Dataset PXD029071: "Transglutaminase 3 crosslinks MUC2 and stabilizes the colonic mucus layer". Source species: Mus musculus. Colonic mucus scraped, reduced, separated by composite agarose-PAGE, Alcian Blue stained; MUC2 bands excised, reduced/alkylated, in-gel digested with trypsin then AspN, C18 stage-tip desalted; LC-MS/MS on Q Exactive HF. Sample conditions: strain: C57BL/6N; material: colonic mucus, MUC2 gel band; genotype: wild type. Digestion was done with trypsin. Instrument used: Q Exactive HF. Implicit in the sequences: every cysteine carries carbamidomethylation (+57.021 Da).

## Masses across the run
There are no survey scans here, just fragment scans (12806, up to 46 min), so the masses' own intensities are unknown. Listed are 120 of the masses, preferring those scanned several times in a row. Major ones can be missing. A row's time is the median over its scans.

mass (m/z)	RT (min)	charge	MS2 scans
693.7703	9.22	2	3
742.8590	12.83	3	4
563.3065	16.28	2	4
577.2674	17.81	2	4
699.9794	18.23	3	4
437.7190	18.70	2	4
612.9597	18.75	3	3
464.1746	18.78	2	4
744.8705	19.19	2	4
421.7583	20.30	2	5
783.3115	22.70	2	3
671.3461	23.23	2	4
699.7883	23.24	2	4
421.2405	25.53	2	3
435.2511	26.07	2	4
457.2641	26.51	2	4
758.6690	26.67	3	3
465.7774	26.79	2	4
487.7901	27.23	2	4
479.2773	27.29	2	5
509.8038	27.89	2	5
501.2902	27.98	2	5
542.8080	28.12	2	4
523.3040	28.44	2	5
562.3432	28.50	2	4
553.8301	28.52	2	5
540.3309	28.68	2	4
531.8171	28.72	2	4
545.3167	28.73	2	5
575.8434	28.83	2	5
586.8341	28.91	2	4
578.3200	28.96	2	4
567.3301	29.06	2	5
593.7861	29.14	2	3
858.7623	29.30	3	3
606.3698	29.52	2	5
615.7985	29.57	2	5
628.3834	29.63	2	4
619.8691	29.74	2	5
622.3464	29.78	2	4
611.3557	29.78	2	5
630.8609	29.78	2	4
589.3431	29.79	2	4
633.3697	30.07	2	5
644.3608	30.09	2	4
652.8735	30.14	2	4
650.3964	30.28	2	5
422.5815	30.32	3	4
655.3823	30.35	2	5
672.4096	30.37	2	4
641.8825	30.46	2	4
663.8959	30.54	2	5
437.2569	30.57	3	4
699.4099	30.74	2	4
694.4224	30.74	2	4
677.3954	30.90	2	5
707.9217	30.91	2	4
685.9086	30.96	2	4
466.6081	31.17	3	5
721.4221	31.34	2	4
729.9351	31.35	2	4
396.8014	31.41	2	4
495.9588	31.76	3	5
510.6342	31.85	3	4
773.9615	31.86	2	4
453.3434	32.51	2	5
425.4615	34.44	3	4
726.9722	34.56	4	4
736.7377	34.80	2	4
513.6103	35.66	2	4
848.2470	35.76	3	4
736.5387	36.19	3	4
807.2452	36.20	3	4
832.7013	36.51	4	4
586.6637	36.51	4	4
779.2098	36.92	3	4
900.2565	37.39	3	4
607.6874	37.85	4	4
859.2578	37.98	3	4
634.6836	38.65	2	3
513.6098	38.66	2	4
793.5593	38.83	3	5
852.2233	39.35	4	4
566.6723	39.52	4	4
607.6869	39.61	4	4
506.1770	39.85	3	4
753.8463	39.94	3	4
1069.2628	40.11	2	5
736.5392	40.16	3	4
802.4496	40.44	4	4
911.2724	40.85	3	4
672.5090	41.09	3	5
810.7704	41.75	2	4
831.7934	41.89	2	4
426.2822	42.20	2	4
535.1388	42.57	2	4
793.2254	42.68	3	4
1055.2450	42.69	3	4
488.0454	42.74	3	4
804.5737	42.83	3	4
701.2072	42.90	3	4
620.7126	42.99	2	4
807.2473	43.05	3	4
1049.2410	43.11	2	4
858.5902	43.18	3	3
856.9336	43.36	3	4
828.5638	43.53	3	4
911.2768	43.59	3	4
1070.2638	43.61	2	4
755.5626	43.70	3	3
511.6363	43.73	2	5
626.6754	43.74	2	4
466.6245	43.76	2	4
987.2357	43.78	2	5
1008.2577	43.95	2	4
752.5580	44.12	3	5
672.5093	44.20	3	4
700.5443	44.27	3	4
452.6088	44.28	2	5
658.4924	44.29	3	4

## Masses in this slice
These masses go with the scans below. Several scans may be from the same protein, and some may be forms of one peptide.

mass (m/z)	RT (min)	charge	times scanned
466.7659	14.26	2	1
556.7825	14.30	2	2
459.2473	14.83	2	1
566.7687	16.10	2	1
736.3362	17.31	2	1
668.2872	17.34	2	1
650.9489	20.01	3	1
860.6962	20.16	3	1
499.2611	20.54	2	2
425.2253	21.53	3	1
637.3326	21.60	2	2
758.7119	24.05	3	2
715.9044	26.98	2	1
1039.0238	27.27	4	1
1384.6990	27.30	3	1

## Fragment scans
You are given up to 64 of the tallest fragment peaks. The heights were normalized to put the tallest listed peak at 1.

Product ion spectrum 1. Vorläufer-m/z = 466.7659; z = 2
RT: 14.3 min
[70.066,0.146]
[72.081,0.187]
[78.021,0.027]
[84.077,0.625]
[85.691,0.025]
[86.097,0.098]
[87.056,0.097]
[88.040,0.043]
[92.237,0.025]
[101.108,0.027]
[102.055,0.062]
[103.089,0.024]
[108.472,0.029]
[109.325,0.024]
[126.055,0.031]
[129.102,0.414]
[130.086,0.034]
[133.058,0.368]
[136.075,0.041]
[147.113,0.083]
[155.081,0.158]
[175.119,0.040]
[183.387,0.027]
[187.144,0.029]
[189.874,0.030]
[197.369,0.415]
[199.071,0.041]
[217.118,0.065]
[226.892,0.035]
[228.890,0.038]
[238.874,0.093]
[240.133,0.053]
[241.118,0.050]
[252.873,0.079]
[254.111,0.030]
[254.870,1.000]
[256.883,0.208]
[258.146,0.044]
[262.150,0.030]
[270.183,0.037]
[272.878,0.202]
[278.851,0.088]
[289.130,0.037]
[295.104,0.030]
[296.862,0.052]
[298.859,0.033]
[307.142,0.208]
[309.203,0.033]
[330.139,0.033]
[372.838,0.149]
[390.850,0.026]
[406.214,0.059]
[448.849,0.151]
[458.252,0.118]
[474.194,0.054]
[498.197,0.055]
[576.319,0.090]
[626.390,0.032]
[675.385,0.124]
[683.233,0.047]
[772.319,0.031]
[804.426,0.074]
Best candidate: KEVGLVCK 0.99
Annotation: 147.113 y1 +K | 307.142 y2 +C | 406.214 y3 +V | 576.319 y5 +GL | 675.385 y6 +V | 804.426 y7 +E | 258.146 b2 +KE | 626.390 b6 | 129.102 y1-H2O | 130.086 y1-NH3 | 240.133 b2-H2O | 241.118 b2-NH3 | 101.108 a1 | 458.252 p-NH3++ | 72.081 imm V | 86.097 imm L/I | 102.055 imm E

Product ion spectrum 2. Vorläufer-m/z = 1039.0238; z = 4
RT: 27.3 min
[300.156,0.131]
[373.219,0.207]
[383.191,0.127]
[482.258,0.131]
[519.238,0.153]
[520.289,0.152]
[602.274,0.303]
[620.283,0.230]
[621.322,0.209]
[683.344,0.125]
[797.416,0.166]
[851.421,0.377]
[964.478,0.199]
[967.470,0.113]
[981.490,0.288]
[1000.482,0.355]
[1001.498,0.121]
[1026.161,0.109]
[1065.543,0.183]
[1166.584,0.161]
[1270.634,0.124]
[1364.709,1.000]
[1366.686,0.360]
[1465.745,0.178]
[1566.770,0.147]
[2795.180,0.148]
Best candidate: STTTQTPSPVPTTTVTSTPTPTIGETTTPTTTITETFTPR as its M+2 isotope 0.90
Annotation: 373.219 y3 +TPR | 520.289 y4 +F | 621.322 y5 +T | 851.421 y7 +TE | 1065.543 y9 +TI | 1166.584 y10 +T | 1364.709 y12 +PT | 1465.745 y13 +T | 1566.770 y14 +T | 519.238 b5 | 620.283 b6 +T | 1000.482 b10 | 602.274 b6-H2O | 300.156 internal PTT | 383.191 internal TPSP

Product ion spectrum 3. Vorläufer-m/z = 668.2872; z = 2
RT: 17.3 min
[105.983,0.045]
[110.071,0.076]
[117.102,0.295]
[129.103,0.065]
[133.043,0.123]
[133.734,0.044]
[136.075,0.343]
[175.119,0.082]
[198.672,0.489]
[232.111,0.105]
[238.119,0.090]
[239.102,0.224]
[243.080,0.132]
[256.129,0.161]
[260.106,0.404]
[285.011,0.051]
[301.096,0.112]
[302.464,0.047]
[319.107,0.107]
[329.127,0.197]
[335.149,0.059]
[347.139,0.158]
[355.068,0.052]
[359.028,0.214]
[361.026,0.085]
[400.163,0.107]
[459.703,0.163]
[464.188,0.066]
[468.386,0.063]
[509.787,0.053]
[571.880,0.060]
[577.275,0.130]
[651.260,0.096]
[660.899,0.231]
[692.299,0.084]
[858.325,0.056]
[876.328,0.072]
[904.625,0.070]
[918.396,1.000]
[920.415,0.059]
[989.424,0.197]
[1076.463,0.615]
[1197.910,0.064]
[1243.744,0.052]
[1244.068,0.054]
Best candidate: VCSAPEDIECR 0.99
Annotation: 175.119 y1 +R | 335.149 y2 +C | 464.188 y3 +E | 577.275 y4 +I | 692.299 y5 +D | 918.396 y7 +PE | 459.703 y7++ | 989.424 y8 +A | 1076.463 y9 +S | 260.106 b2 +VC | 347.139 b3 +S | 329.127 b3-H2O | 400.163 b4-H2O | 232.111 a2 | 238.119 internal SAP-H2O | 256.129 internal SAP | 301.096 internal CSA-H2O | 319.107 internal CSA | 133.043 imm C(cam)

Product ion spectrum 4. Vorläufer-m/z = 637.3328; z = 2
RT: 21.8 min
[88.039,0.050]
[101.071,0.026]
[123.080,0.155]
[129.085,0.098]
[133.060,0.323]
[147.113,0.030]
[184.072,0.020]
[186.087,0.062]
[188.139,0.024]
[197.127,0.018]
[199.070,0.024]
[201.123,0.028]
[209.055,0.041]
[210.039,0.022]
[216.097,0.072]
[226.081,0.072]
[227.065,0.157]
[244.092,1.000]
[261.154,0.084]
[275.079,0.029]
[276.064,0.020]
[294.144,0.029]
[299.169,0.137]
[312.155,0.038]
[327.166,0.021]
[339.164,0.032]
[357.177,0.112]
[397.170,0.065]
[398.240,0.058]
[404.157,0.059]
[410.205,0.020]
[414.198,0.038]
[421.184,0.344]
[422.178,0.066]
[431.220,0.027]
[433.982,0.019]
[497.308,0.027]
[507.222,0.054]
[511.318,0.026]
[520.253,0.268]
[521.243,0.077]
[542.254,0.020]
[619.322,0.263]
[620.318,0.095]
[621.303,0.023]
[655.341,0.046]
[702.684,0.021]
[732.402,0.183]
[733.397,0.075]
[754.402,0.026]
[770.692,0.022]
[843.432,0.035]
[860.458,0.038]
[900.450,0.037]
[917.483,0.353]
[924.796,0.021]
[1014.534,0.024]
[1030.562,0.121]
Best candidate: DQLGQIVVCNK 0.99
Annotation: 147.113 y1 +K | 261.154 y2 +N | 421.184 y3 +C | 520.253 y4 +V | 619.322 y5 +V | 732.402 y6 +I | 860.458 y7 +Q | 917.483 y8 +G | 1030.562 y9 +L | 244.092 b2 +DQ | 357.177 b3 +L | 414.198 b4 +G | 542.254 b5 +Q | 655.341 b6 +I | 754.402 b7 +V | 404.157 y3-NH3 | 843.432 y7-NH3 | 900.450 y8-NH3 | 226.081 b2-H2O | 227.065 b2-NH3 | 339.164 b3-H2O | 397.170 b4-NH3 | 88.039 a1 | 216.097 a2 | 186.087 internal GQ | 275.079 internal CN | 299.169 internal QLG | 398.240 internal GQIV | 101.071 imm Q

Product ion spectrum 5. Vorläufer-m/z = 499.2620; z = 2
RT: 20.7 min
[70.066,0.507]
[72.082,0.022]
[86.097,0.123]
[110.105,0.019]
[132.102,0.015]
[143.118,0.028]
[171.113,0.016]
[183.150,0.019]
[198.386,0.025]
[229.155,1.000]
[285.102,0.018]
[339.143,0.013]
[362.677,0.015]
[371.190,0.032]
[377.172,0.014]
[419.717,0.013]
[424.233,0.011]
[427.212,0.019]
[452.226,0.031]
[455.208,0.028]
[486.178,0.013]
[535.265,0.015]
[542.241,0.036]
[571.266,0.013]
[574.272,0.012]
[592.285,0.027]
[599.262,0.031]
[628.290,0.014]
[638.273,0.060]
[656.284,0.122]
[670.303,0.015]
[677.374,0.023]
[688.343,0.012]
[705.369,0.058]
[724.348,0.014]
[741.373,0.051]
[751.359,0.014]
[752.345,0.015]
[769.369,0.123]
Best candidate: AVM[Oxidation]HSNIPL 0.98
Annotation: 132.102 y1 +L | 229.155 y2 +P | 171.113 b2 +AV | 455.208 b4 +M[Oxidation]H | 542.241 b5 +S | 656.284 b6 +N | 769.369 b7 +I | 592.285 b6-CH4SO | 638.273 b6-H2O | 705.369 b7-CH4SO | 751.359 b7-H2O | 752.345 b7-NH3 | 143.118 a2 | 427.212 a4 | 628.290 a6 | 741.373 a7 | 285.102 internal M[Oxidation]H | 339.143 internal HSN | 452.226 internal HSNI | 486.178 internal M[Oxidation]HSN | 70.066 imm P | 72.082 imm V | 86.097 imm L/I

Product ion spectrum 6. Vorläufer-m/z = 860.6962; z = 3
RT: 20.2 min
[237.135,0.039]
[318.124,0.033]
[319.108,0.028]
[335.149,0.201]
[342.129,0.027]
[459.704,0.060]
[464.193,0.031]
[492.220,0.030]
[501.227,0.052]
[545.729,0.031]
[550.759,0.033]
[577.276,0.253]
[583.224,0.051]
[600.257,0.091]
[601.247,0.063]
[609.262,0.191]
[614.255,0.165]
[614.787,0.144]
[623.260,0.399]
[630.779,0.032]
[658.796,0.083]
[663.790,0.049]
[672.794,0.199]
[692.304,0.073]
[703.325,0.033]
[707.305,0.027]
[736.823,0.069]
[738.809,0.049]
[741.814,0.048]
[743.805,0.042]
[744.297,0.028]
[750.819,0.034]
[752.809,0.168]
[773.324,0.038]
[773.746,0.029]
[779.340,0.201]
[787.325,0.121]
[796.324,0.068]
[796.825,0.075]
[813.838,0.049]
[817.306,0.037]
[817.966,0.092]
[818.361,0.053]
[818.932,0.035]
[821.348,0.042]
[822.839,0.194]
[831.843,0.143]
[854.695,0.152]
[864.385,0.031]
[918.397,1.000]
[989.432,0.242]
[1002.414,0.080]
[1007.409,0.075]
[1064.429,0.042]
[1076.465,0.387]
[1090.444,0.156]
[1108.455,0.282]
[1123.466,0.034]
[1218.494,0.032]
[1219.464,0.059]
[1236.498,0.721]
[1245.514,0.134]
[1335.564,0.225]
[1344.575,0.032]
Compared with scan 3, this peptide measures about 1244.51 Da heavier. Shared peaks include scan 3's y2, y3, y4, y5, y7, y7++, y8 and y9.
Best candidate: EN[Deamidated]GGDRETFTHVCSAPEDIECR 0.85
Annotation: 335.149 y2 +CR | 464.193 y3 +E | 577.276 y4 +I | 692.304 y5 +D | 821.348 y6 +E | 918.397 y7 +P | 459.704 y7++ | 989.432 y8 +A | 1076.465 y9 +S | 1236.498 y10 +C | 1335.564 y11 +V | 736.823 y12++ +H | 779.340 y20+++ | 1007.409 b9 | 1108.455 b10 +T | 1245.514 b11 +H | 623.260 b11++ | 1344.575 b12 +V | 672.794 b12++ | 752.809 b13++ +C | 796.324 b14++ +S | 831.843 b15++ +A | 1002.414 b18++ +PED | 1123.466 b20++ +IE | 318.124 y2-NH3 | 1218.494 y10-H2O | 1219.464 y10-NH3 | 1090.444 b10-H2O | 545.729 b10-H2O++ | 614.255 b11-H2O++ | 663.790 b12-H2O++ | 743.805 b13-H2O++ | 744.297 b13-NH3++ | 787.325 b14-H2O++ | 822.839 b15-H2O++ | 854.695 p-H2O+++ | 237.135 internal HV | 319.108 internal CSA | 342.129 internal PED | 796.825 b14++ iso1

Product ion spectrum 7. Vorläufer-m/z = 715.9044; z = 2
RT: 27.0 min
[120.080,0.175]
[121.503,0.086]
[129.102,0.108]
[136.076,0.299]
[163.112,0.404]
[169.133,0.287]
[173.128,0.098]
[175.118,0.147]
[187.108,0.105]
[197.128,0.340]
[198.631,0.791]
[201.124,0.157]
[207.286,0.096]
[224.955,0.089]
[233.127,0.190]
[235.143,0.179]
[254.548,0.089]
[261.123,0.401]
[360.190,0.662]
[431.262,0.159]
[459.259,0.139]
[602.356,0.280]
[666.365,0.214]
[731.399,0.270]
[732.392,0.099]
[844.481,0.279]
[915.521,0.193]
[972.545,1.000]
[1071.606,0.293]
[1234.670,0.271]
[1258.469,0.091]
Best candidate: VPYVGALQ[Deamidated]GGLTVR 0.99
Annotation: 175.118 y1 +R | 602.356 y6 | 731.399 y7 +Q[Deamidated] | 844.481 y8 +L | 915.521 y9 +A | 972.545 y10 +G | 1071.606 y11 +V | 1234.670 y12 +Y | 666.365 y13++ +P | 197.128 b2 +VP | 360.190 b3 +Y | 459.259 b4 +V | 169.133 a2 | 431.262 a4 | 173.128 internal TV-CO | 201.124 internal TV | 233.127 internal PY-CO | 261.123 internal PY | 136.076 imm Y

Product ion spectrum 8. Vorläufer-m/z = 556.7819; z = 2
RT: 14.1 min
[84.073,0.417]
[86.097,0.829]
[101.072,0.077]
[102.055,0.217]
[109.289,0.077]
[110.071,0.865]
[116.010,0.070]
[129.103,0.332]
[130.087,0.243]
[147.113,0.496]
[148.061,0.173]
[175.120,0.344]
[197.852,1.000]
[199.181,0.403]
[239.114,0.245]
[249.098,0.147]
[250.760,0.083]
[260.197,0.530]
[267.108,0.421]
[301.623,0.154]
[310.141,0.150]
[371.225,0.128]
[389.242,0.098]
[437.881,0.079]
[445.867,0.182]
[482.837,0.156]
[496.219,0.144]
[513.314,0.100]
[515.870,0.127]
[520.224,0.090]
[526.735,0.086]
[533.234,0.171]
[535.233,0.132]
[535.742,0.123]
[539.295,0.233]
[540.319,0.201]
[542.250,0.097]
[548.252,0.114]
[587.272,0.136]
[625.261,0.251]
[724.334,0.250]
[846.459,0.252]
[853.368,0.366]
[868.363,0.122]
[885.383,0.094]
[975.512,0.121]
Best candidate: HETQEVQ[Deamidated]IK 0.99
Annotation: 147.113 y1 +K | 260.197 y2 +I | 389.242 y3 +Q[Deamidated] | 846.459 y7 | 975.512 y8 +E | 267.108 b2 +HE | 496.219 b4 +TQ | 625.261 b5 +E | 724.334 b6 +V | 853.368 b7 +Q[Deamidated] | 129.103 y1-H2O | 130.087 y1-NH3 | 249.098 b2-H2O | 239.114 a2 | 86.097 imm L/I | 101.072 imm Q | 102.055 imm E | 110.071 imm H

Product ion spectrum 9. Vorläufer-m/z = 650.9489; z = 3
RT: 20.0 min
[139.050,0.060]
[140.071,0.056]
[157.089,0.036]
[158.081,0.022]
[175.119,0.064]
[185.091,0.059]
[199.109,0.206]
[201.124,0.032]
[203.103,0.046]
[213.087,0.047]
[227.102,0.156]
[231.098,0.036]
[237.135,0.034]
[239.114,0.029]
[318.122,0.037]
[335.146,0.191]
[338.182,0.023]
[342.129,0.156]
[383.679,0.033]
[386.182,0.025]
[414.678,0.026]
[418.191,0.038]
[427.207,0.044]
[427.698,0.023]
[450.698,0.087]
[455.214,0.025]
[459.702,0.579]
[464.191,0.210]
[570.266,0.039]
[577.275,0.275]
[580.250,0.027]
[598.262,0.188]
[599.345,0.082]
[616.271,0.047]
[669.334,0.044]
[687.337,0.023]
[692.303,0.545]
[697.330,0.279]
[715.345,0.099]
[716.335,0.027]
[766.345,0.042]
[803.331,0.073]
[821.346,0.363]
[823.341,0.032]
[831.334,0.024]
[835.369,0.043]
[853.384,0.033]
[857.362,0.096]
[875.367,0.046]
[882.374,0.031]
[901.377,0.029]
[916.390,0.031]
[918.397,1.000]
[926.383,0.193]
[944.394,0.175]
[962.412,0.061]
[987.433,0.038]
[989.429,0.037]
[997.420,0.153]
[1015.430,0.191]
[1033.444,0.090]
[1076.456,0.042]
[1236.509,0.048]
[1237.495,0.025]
Compared with scan 3, the neutral mass is about 615.27 Da heavier. Recurring here: scan 3's y2, y3, y4, y5, y7, y7++, y8 and y9. Moved by the same mass: that scan's b2 to 875.367 (b7 here), b3 to 962.412 (b8 here).
Best candidate: ETFTHVCSAPEDIECR 0.99
Annotation: 175.119 y1 +R | 335.146 y2 +C | 464.191 y3 +E | 577.275 y4 +I | 692.303 y5 +D | 821.346 y6 +E | 918.397 y7 +P | 459.702 y7++ | 989.429 y8 +A | 1076.456 y9 +S | 1236.509 y10 +C | 231.098 b2 +ET | 616.271 b5 +FTH | 715.345 b6 +V | 875.367 b7 +C | 962.412 b8 +S | 1033.444 b9 +A | 318.122 y2-NH3 | 803.331 y6-H2O | 901.377 y7-NH3 | 450.698 y7-H2O++ | 213.087 b2-H2O | 598.262 b5-H2O | 697.330 b6-H2O | 857.362 b7-H2O | 944.394 b8-H2O | 1015.430 b9-H2O | 203.103 a2 | 199.109 internal PE-CO | 227.102 internal PE | 237.135 internal HV | 239.114 internal TH | 338.182 internal THV | 342.129 internal PED | 386.182 internal FTH | 455.214 internal PEDI

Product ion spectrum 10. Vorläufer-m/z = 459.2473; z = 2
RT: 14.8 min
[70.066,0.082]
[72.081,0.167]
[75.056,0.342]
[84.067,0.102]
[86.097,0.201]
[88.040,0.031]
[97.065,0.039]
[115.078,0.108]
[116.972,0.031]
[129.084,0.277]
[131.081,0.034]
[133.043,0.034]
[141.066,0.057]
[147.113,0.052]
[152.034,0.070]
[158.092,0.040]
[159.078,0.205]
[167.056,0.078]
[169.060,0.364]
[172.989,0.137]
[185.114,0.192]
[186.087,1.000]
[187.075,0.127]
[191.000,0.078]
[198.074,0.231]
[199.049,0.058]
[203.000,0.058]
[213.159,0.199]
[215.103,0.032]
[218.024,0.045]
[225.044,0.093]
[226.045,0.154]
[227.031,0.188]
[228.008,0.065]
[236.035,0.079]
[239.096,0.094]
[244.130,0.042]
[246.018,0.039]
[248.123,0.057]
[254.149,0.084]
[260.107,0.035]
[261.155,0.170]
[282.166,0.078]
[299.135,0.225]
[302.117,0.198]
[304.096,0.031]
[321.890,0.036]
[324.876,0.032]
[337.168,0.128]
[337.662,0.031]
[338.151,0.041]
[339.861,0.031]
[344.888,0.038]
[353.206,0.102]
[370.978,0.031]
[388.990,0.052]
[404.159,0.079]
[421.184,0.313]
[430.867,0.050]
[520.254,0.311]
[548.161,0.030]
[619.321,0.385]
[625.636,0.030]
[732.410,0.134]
Against scan 4, this peptide measures about 356.17 Da lighter. Shared peaks include that scan's y1, y2, y3, y4, y5 and y6. Shifted by that mass: scan 4's b5 to 186.087 (b2 here).
Best candidate: GQIVVCNK 0.99
Annotation: 147.113 y1 +K | 261.155 y2 +N | 421.184 y3 +C | 520.254 y4 +V | 619.321 y5 +V | 732.410 y6 +I | 186.087 b2 +GQ | 244.130 y2-NH3 | 404.159 y3-NH3 | 169.060 b2-NH3 | 158.092 a2 | 213.159 internal IV | 260.107 internal VC | 72.081 imm V | 86.097 imm L/I | 133.043 imm C(cam)

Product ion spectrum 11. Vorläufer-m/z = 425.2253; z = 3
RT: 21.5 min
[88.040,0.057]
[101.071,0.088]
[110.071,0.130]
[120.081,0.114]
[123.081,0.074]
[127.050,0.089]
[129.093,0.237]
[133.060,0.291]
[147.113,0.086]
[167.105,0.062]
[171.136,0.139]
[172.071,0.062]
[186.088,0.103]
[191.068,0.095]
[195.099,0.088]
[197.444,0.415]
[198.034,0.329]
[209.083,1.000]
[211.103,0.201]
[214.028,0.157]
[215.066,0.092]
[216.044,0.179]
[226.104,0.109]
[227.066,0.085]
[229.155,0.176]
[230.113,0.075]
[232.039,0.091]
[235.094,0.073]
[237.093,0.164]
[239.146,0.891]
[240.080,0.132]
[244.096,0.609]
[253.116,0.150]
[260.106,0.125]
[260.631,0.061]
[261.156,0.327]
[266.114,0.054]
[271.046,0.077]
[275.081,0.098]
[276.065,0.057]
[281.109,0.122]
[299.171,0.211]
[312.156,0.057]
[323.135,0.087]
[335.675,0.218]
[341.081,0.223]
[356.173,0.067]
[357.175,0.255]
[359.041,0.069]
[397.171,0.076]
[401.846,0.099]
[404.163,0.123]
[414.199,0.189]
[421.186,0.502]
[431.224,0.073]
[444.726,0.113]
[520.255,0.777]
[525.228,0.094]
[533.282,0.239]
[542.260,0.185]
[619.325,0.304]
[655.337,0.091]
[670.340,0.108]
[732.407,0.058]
Same neutral mass as scan 4, at another charge and at about the same time. The peaks in common include that scan's b5, b6, y1, y2, y3, y4, y5 and y6.
Best candidate: DQLGQIVVCNK 0.99
Annotation: 147.113 y1 +K | 261.156 y2 +N | 421.186 y3 +C | 520.255 y4 +V | 260.631 y4++ | 619.325 y5 +V | 732.407 y6 +I | 244.096 b2 +DQ | 357.175 b3 +L | 414.199 b4 +G | 542.260 b5 +Q | 655.337 b6 +I | 404.163 y3-NH3 | 227.066 b2-NH3 | 397.171 b4-NH3 | 525.228 b5-NH3 | 88.040 a1 | 299.171 internal QLG | 101.071 imm Q

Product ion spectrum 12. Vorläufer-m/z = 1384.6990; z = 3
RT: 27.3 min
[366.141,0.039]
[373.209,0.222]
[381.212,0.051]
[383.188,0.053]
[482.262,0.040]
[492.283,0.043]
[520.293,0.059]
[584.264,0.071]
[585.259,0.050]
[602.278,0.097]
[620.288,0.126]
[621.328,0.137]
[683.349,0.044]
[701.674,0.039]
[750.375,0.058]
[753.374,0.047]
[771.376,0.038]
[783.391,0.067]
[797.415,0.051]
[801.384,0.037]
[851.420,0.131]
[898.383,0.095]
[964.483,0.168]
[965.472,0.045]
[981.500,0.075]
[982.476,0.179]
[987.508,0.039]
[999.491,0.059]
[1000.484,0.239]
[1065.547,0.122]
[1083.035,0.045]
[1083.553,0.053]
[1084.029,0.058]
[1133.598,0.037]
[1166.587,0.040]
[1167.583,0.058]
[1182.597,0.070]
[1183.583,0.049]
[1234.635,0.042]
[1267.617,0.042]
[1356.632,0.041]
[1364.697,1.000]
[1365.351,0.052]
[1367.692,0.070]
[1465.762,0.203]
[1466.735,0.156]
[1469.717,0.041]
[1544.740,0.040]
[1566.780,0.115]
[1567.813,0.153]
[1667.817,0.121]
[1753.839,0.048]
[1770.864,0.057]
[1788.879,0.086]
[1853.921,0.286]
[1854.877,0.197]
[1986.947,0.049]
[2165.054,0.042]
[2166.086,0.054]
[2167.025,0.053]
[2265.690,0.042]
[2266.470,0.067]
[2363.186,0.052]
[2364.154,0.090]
Best candidate: STTTQTPSPVPTTTVTSTPTPTIGETTTPTTTITETFTPR as its M+1 isotope 0.90
Annotation: 520.293 y4 | 621.328 y5 +T | 750.375 y6 +E | 851.420 y7 +T | 1065.547 y9 +TI | 1166.587 y10 +T | 1364.697 y12 +PT | 1465.762 y13 +T | 1566.780 y14 +T | 1667.817 y15 +T | 1853.921 y17 +GE | 2165.054 y20 +PTI | 1083.035 y20++ | 1133.598 y21++ +T | 2363.186 y22 +P | 620.288 b6 | 1000.484 b10 | 1788.879 b18 | 1986.947 b20 +PT | 1267.617 y24-NH3++ | 1367.692 y26-NH3++ | 1567.813 y30-NH3++ | 602.278 b6-H2O | 982.476 b10-H2O | 1770.864 b18-H2O | 2167.025 b22-H2O | 381.212 internal PSPV | 383.188 internal TPSP | 1167.583 y10 iso1

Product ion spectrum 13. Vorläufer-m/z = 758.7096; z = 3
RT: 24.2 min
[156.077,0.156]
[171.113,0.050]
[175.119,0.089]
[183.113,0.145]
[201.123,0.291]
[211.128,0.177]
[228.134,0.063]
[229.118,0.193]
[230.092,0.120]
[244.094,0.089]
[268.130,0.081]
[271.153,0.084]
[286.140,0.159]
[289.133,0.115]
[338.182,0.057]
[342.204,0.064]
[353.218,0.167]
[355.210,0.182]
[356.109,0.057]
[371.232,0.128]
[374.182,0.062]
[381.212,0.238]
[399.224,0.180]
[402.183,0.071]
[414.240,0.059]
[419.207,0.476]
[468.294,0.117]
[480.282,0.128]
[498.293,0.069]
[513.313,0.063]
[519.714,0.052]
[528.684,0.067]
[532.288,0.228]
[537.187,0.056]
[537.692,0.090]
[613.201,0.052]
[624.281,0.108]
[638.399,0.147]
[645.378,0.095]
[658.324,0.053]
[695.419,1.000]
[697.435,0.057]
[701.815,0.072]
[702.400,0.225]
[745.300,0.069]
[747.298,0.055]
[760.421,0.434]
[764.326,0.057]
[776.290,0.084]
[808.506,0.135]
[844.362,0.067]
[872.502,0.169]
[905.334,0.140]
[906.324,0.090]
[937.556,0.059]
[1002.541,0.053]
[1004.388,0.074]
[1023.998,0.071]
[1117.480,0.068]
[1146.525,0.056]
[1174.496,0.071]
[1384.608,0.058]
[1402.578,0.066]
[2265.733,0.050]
Best candidate: EVGLVCKN[Deamidated]EDQEIGGIIPM[Oxidation]R 0.45; or EVGLVCKNEDQ[Deamidated]EIGGIIPM[Oxidation]R 0.30
Positional isomers that this scan does not fully resolve.
Annotation (best match): 175.119 y1 +R | 419.207 y3 +PM[Oxidation] | 532.288 y4 +I | 645.378 y5 +I | 702.400 y6 +G | 872.502 y8 +IG | 229.118 b2 +EV | 286.140 b3 +G | 399.224 b4 +L | 498.293 b5 +V | 658.324 b6 +C | 701.815 b12++ | 355.210 y3-CH4SO | 402.183 y3-NH3 | 468.294 y4-CH4SO | 638.399 y6-CH4SO | 695.419 y7-CH4SO | 808.506 y8-CH4SO | 268.130 b3-H2O | 381.212 b4-H2O | 480.282 b5-H2O | 1384.608 b12-H2O | 201.123 a2 | 371.232 a4 | 228.134 internal IGG

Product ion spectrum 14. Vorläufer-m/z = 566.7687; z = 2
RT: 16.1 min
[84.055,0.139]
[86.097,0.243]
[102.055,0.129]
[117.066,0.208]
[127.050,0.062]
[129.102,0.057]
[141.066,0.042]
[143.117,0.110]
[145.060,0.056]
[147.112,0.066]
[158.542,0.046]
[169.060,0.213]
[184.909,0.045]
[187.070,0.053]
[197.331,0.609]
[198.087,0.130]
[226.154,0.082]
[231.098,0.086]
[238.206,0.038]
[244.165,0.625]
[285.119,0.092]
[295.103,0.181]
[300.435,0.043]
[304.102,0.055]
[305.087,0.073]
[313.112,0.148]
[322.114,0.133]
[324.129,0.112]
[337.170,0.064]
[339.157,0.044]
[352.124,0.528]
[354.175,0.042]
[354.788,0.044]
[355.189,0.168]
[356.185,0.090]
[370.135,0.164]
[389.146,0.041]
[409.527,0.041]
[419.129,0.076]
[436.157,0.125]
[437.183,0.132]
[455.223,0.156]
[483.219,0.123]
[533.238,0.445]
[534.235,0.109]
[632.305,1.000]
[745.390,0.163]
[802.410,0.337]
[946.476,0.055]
Best candidate: EGGSGIVCQ[Deamidated]PK 0.99
Annotation: 147.112 y1 +K | 244.165 y2 +P | 533.238 y4 +CQ[Deamidated] | 632.305 y5 +V | 745.390 y6 +I | 802.410 y7 +G | 187.070 b2 +EG | 129.102 y1-H2O | 226.154 y2-H2O | 169.060 b2-H2O | 313.112 b4-H2O | 370.135 b5-H2O | 483.219 b6-H2O | 102.055 a1 | 117.066 internal GS-CO | 127.050 internal GS-H2O | 145.060 internal GS | 389.146 internal VCQ[Deamidated] | 86.097 imm L/I

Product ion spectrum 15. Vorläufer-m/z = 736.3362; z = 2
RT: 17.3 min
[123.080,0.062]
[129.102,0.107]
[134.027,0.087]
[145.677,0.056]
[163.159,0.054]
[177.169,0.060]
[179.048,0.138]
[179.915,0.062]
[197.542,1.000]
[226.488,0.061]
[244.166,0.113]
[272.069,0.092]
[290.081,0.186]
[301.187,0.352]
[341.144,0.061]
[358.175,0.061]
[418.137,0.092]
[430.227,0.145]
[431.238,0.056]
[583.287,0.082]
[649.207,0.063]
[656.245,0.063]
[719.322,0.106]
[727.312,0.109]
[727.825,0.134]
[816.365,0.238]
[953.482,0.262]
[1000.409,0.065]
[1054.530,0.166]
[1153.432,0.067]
Best candidate: CQ[Deamidated]QTHCIIEGPK 0.95
Annotation: 244.166 y2 +PK | 301.187 y3 +G | 430.227 y4 +E | 953.482 y8 | 1054.530 y9 +T | 290.081 b2 +CQ[Deamidated] | 418.137 b3 +Q | 656.245 b5 +TH | 129.102 y1-H2O | 583.287 y10-NH3++ | 272.069 b2-H2O | 727.825 p-NH3++

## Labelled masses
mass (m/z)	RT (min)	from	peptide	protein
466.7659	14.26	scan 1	KEVGLVCK	Muc2
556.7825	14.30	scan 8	HETQEVQ[Deamidated]IK	Muc2
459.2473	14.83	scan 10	GQIVVCNK	Muc2
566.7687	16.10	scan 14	EGGSGIVCQ[Deamidated]PK	Muc2
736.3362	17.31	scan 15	CQ[Deamidated]QTHCIIEGPK	Muc2
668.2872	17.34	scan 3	VCSAPEDIECR	Muc2
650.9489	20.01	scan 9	ETFTHVCSAPEDIECR	Muc2
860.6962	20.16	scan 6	EN[Deamidated]GGDRETFTHVCSAPEDIECR	Muc2
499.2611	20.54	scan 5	AVM[Oxidation]HSNIPL	Muc2
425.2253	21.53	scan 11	DQLGQIVVCNK	Muc2
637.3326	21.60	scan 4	DQLGQIVVCNK	Muc2
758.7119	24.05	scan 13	EVGLVCKN[Deamidated]EDQEIGGIIPM[Oxidation]R (only a guess)	Muc2, if the peptide is right
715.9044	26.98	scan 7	VPYVGALQ[Deamidated]GGLTVR	Lgals4
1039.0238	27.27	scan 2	STTTQTPSPVPTTTVTSTPTPTIGETTTPTTTITETFTPR as its M+2 isotope	Muc2
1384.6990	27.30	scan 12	STTTQTPSPVPTTTVTSTPTPTIGETTTPTTTITETFTPR as its M+1 isotope	Muc2

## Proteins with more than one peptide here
- Scans 1, 2, 3, 4, 5, 6, 8, 9, 10, 11, 12, 14 and 15: 11 peptides of Mucin-2 (Muc2, Q80Z19). These scans cover residues 1312-1333, 2915-2941, 3095-3134, 3944-3952, 4238-4248 and 4386-4397 of its 4576 residues. Scan 13 may belong here too.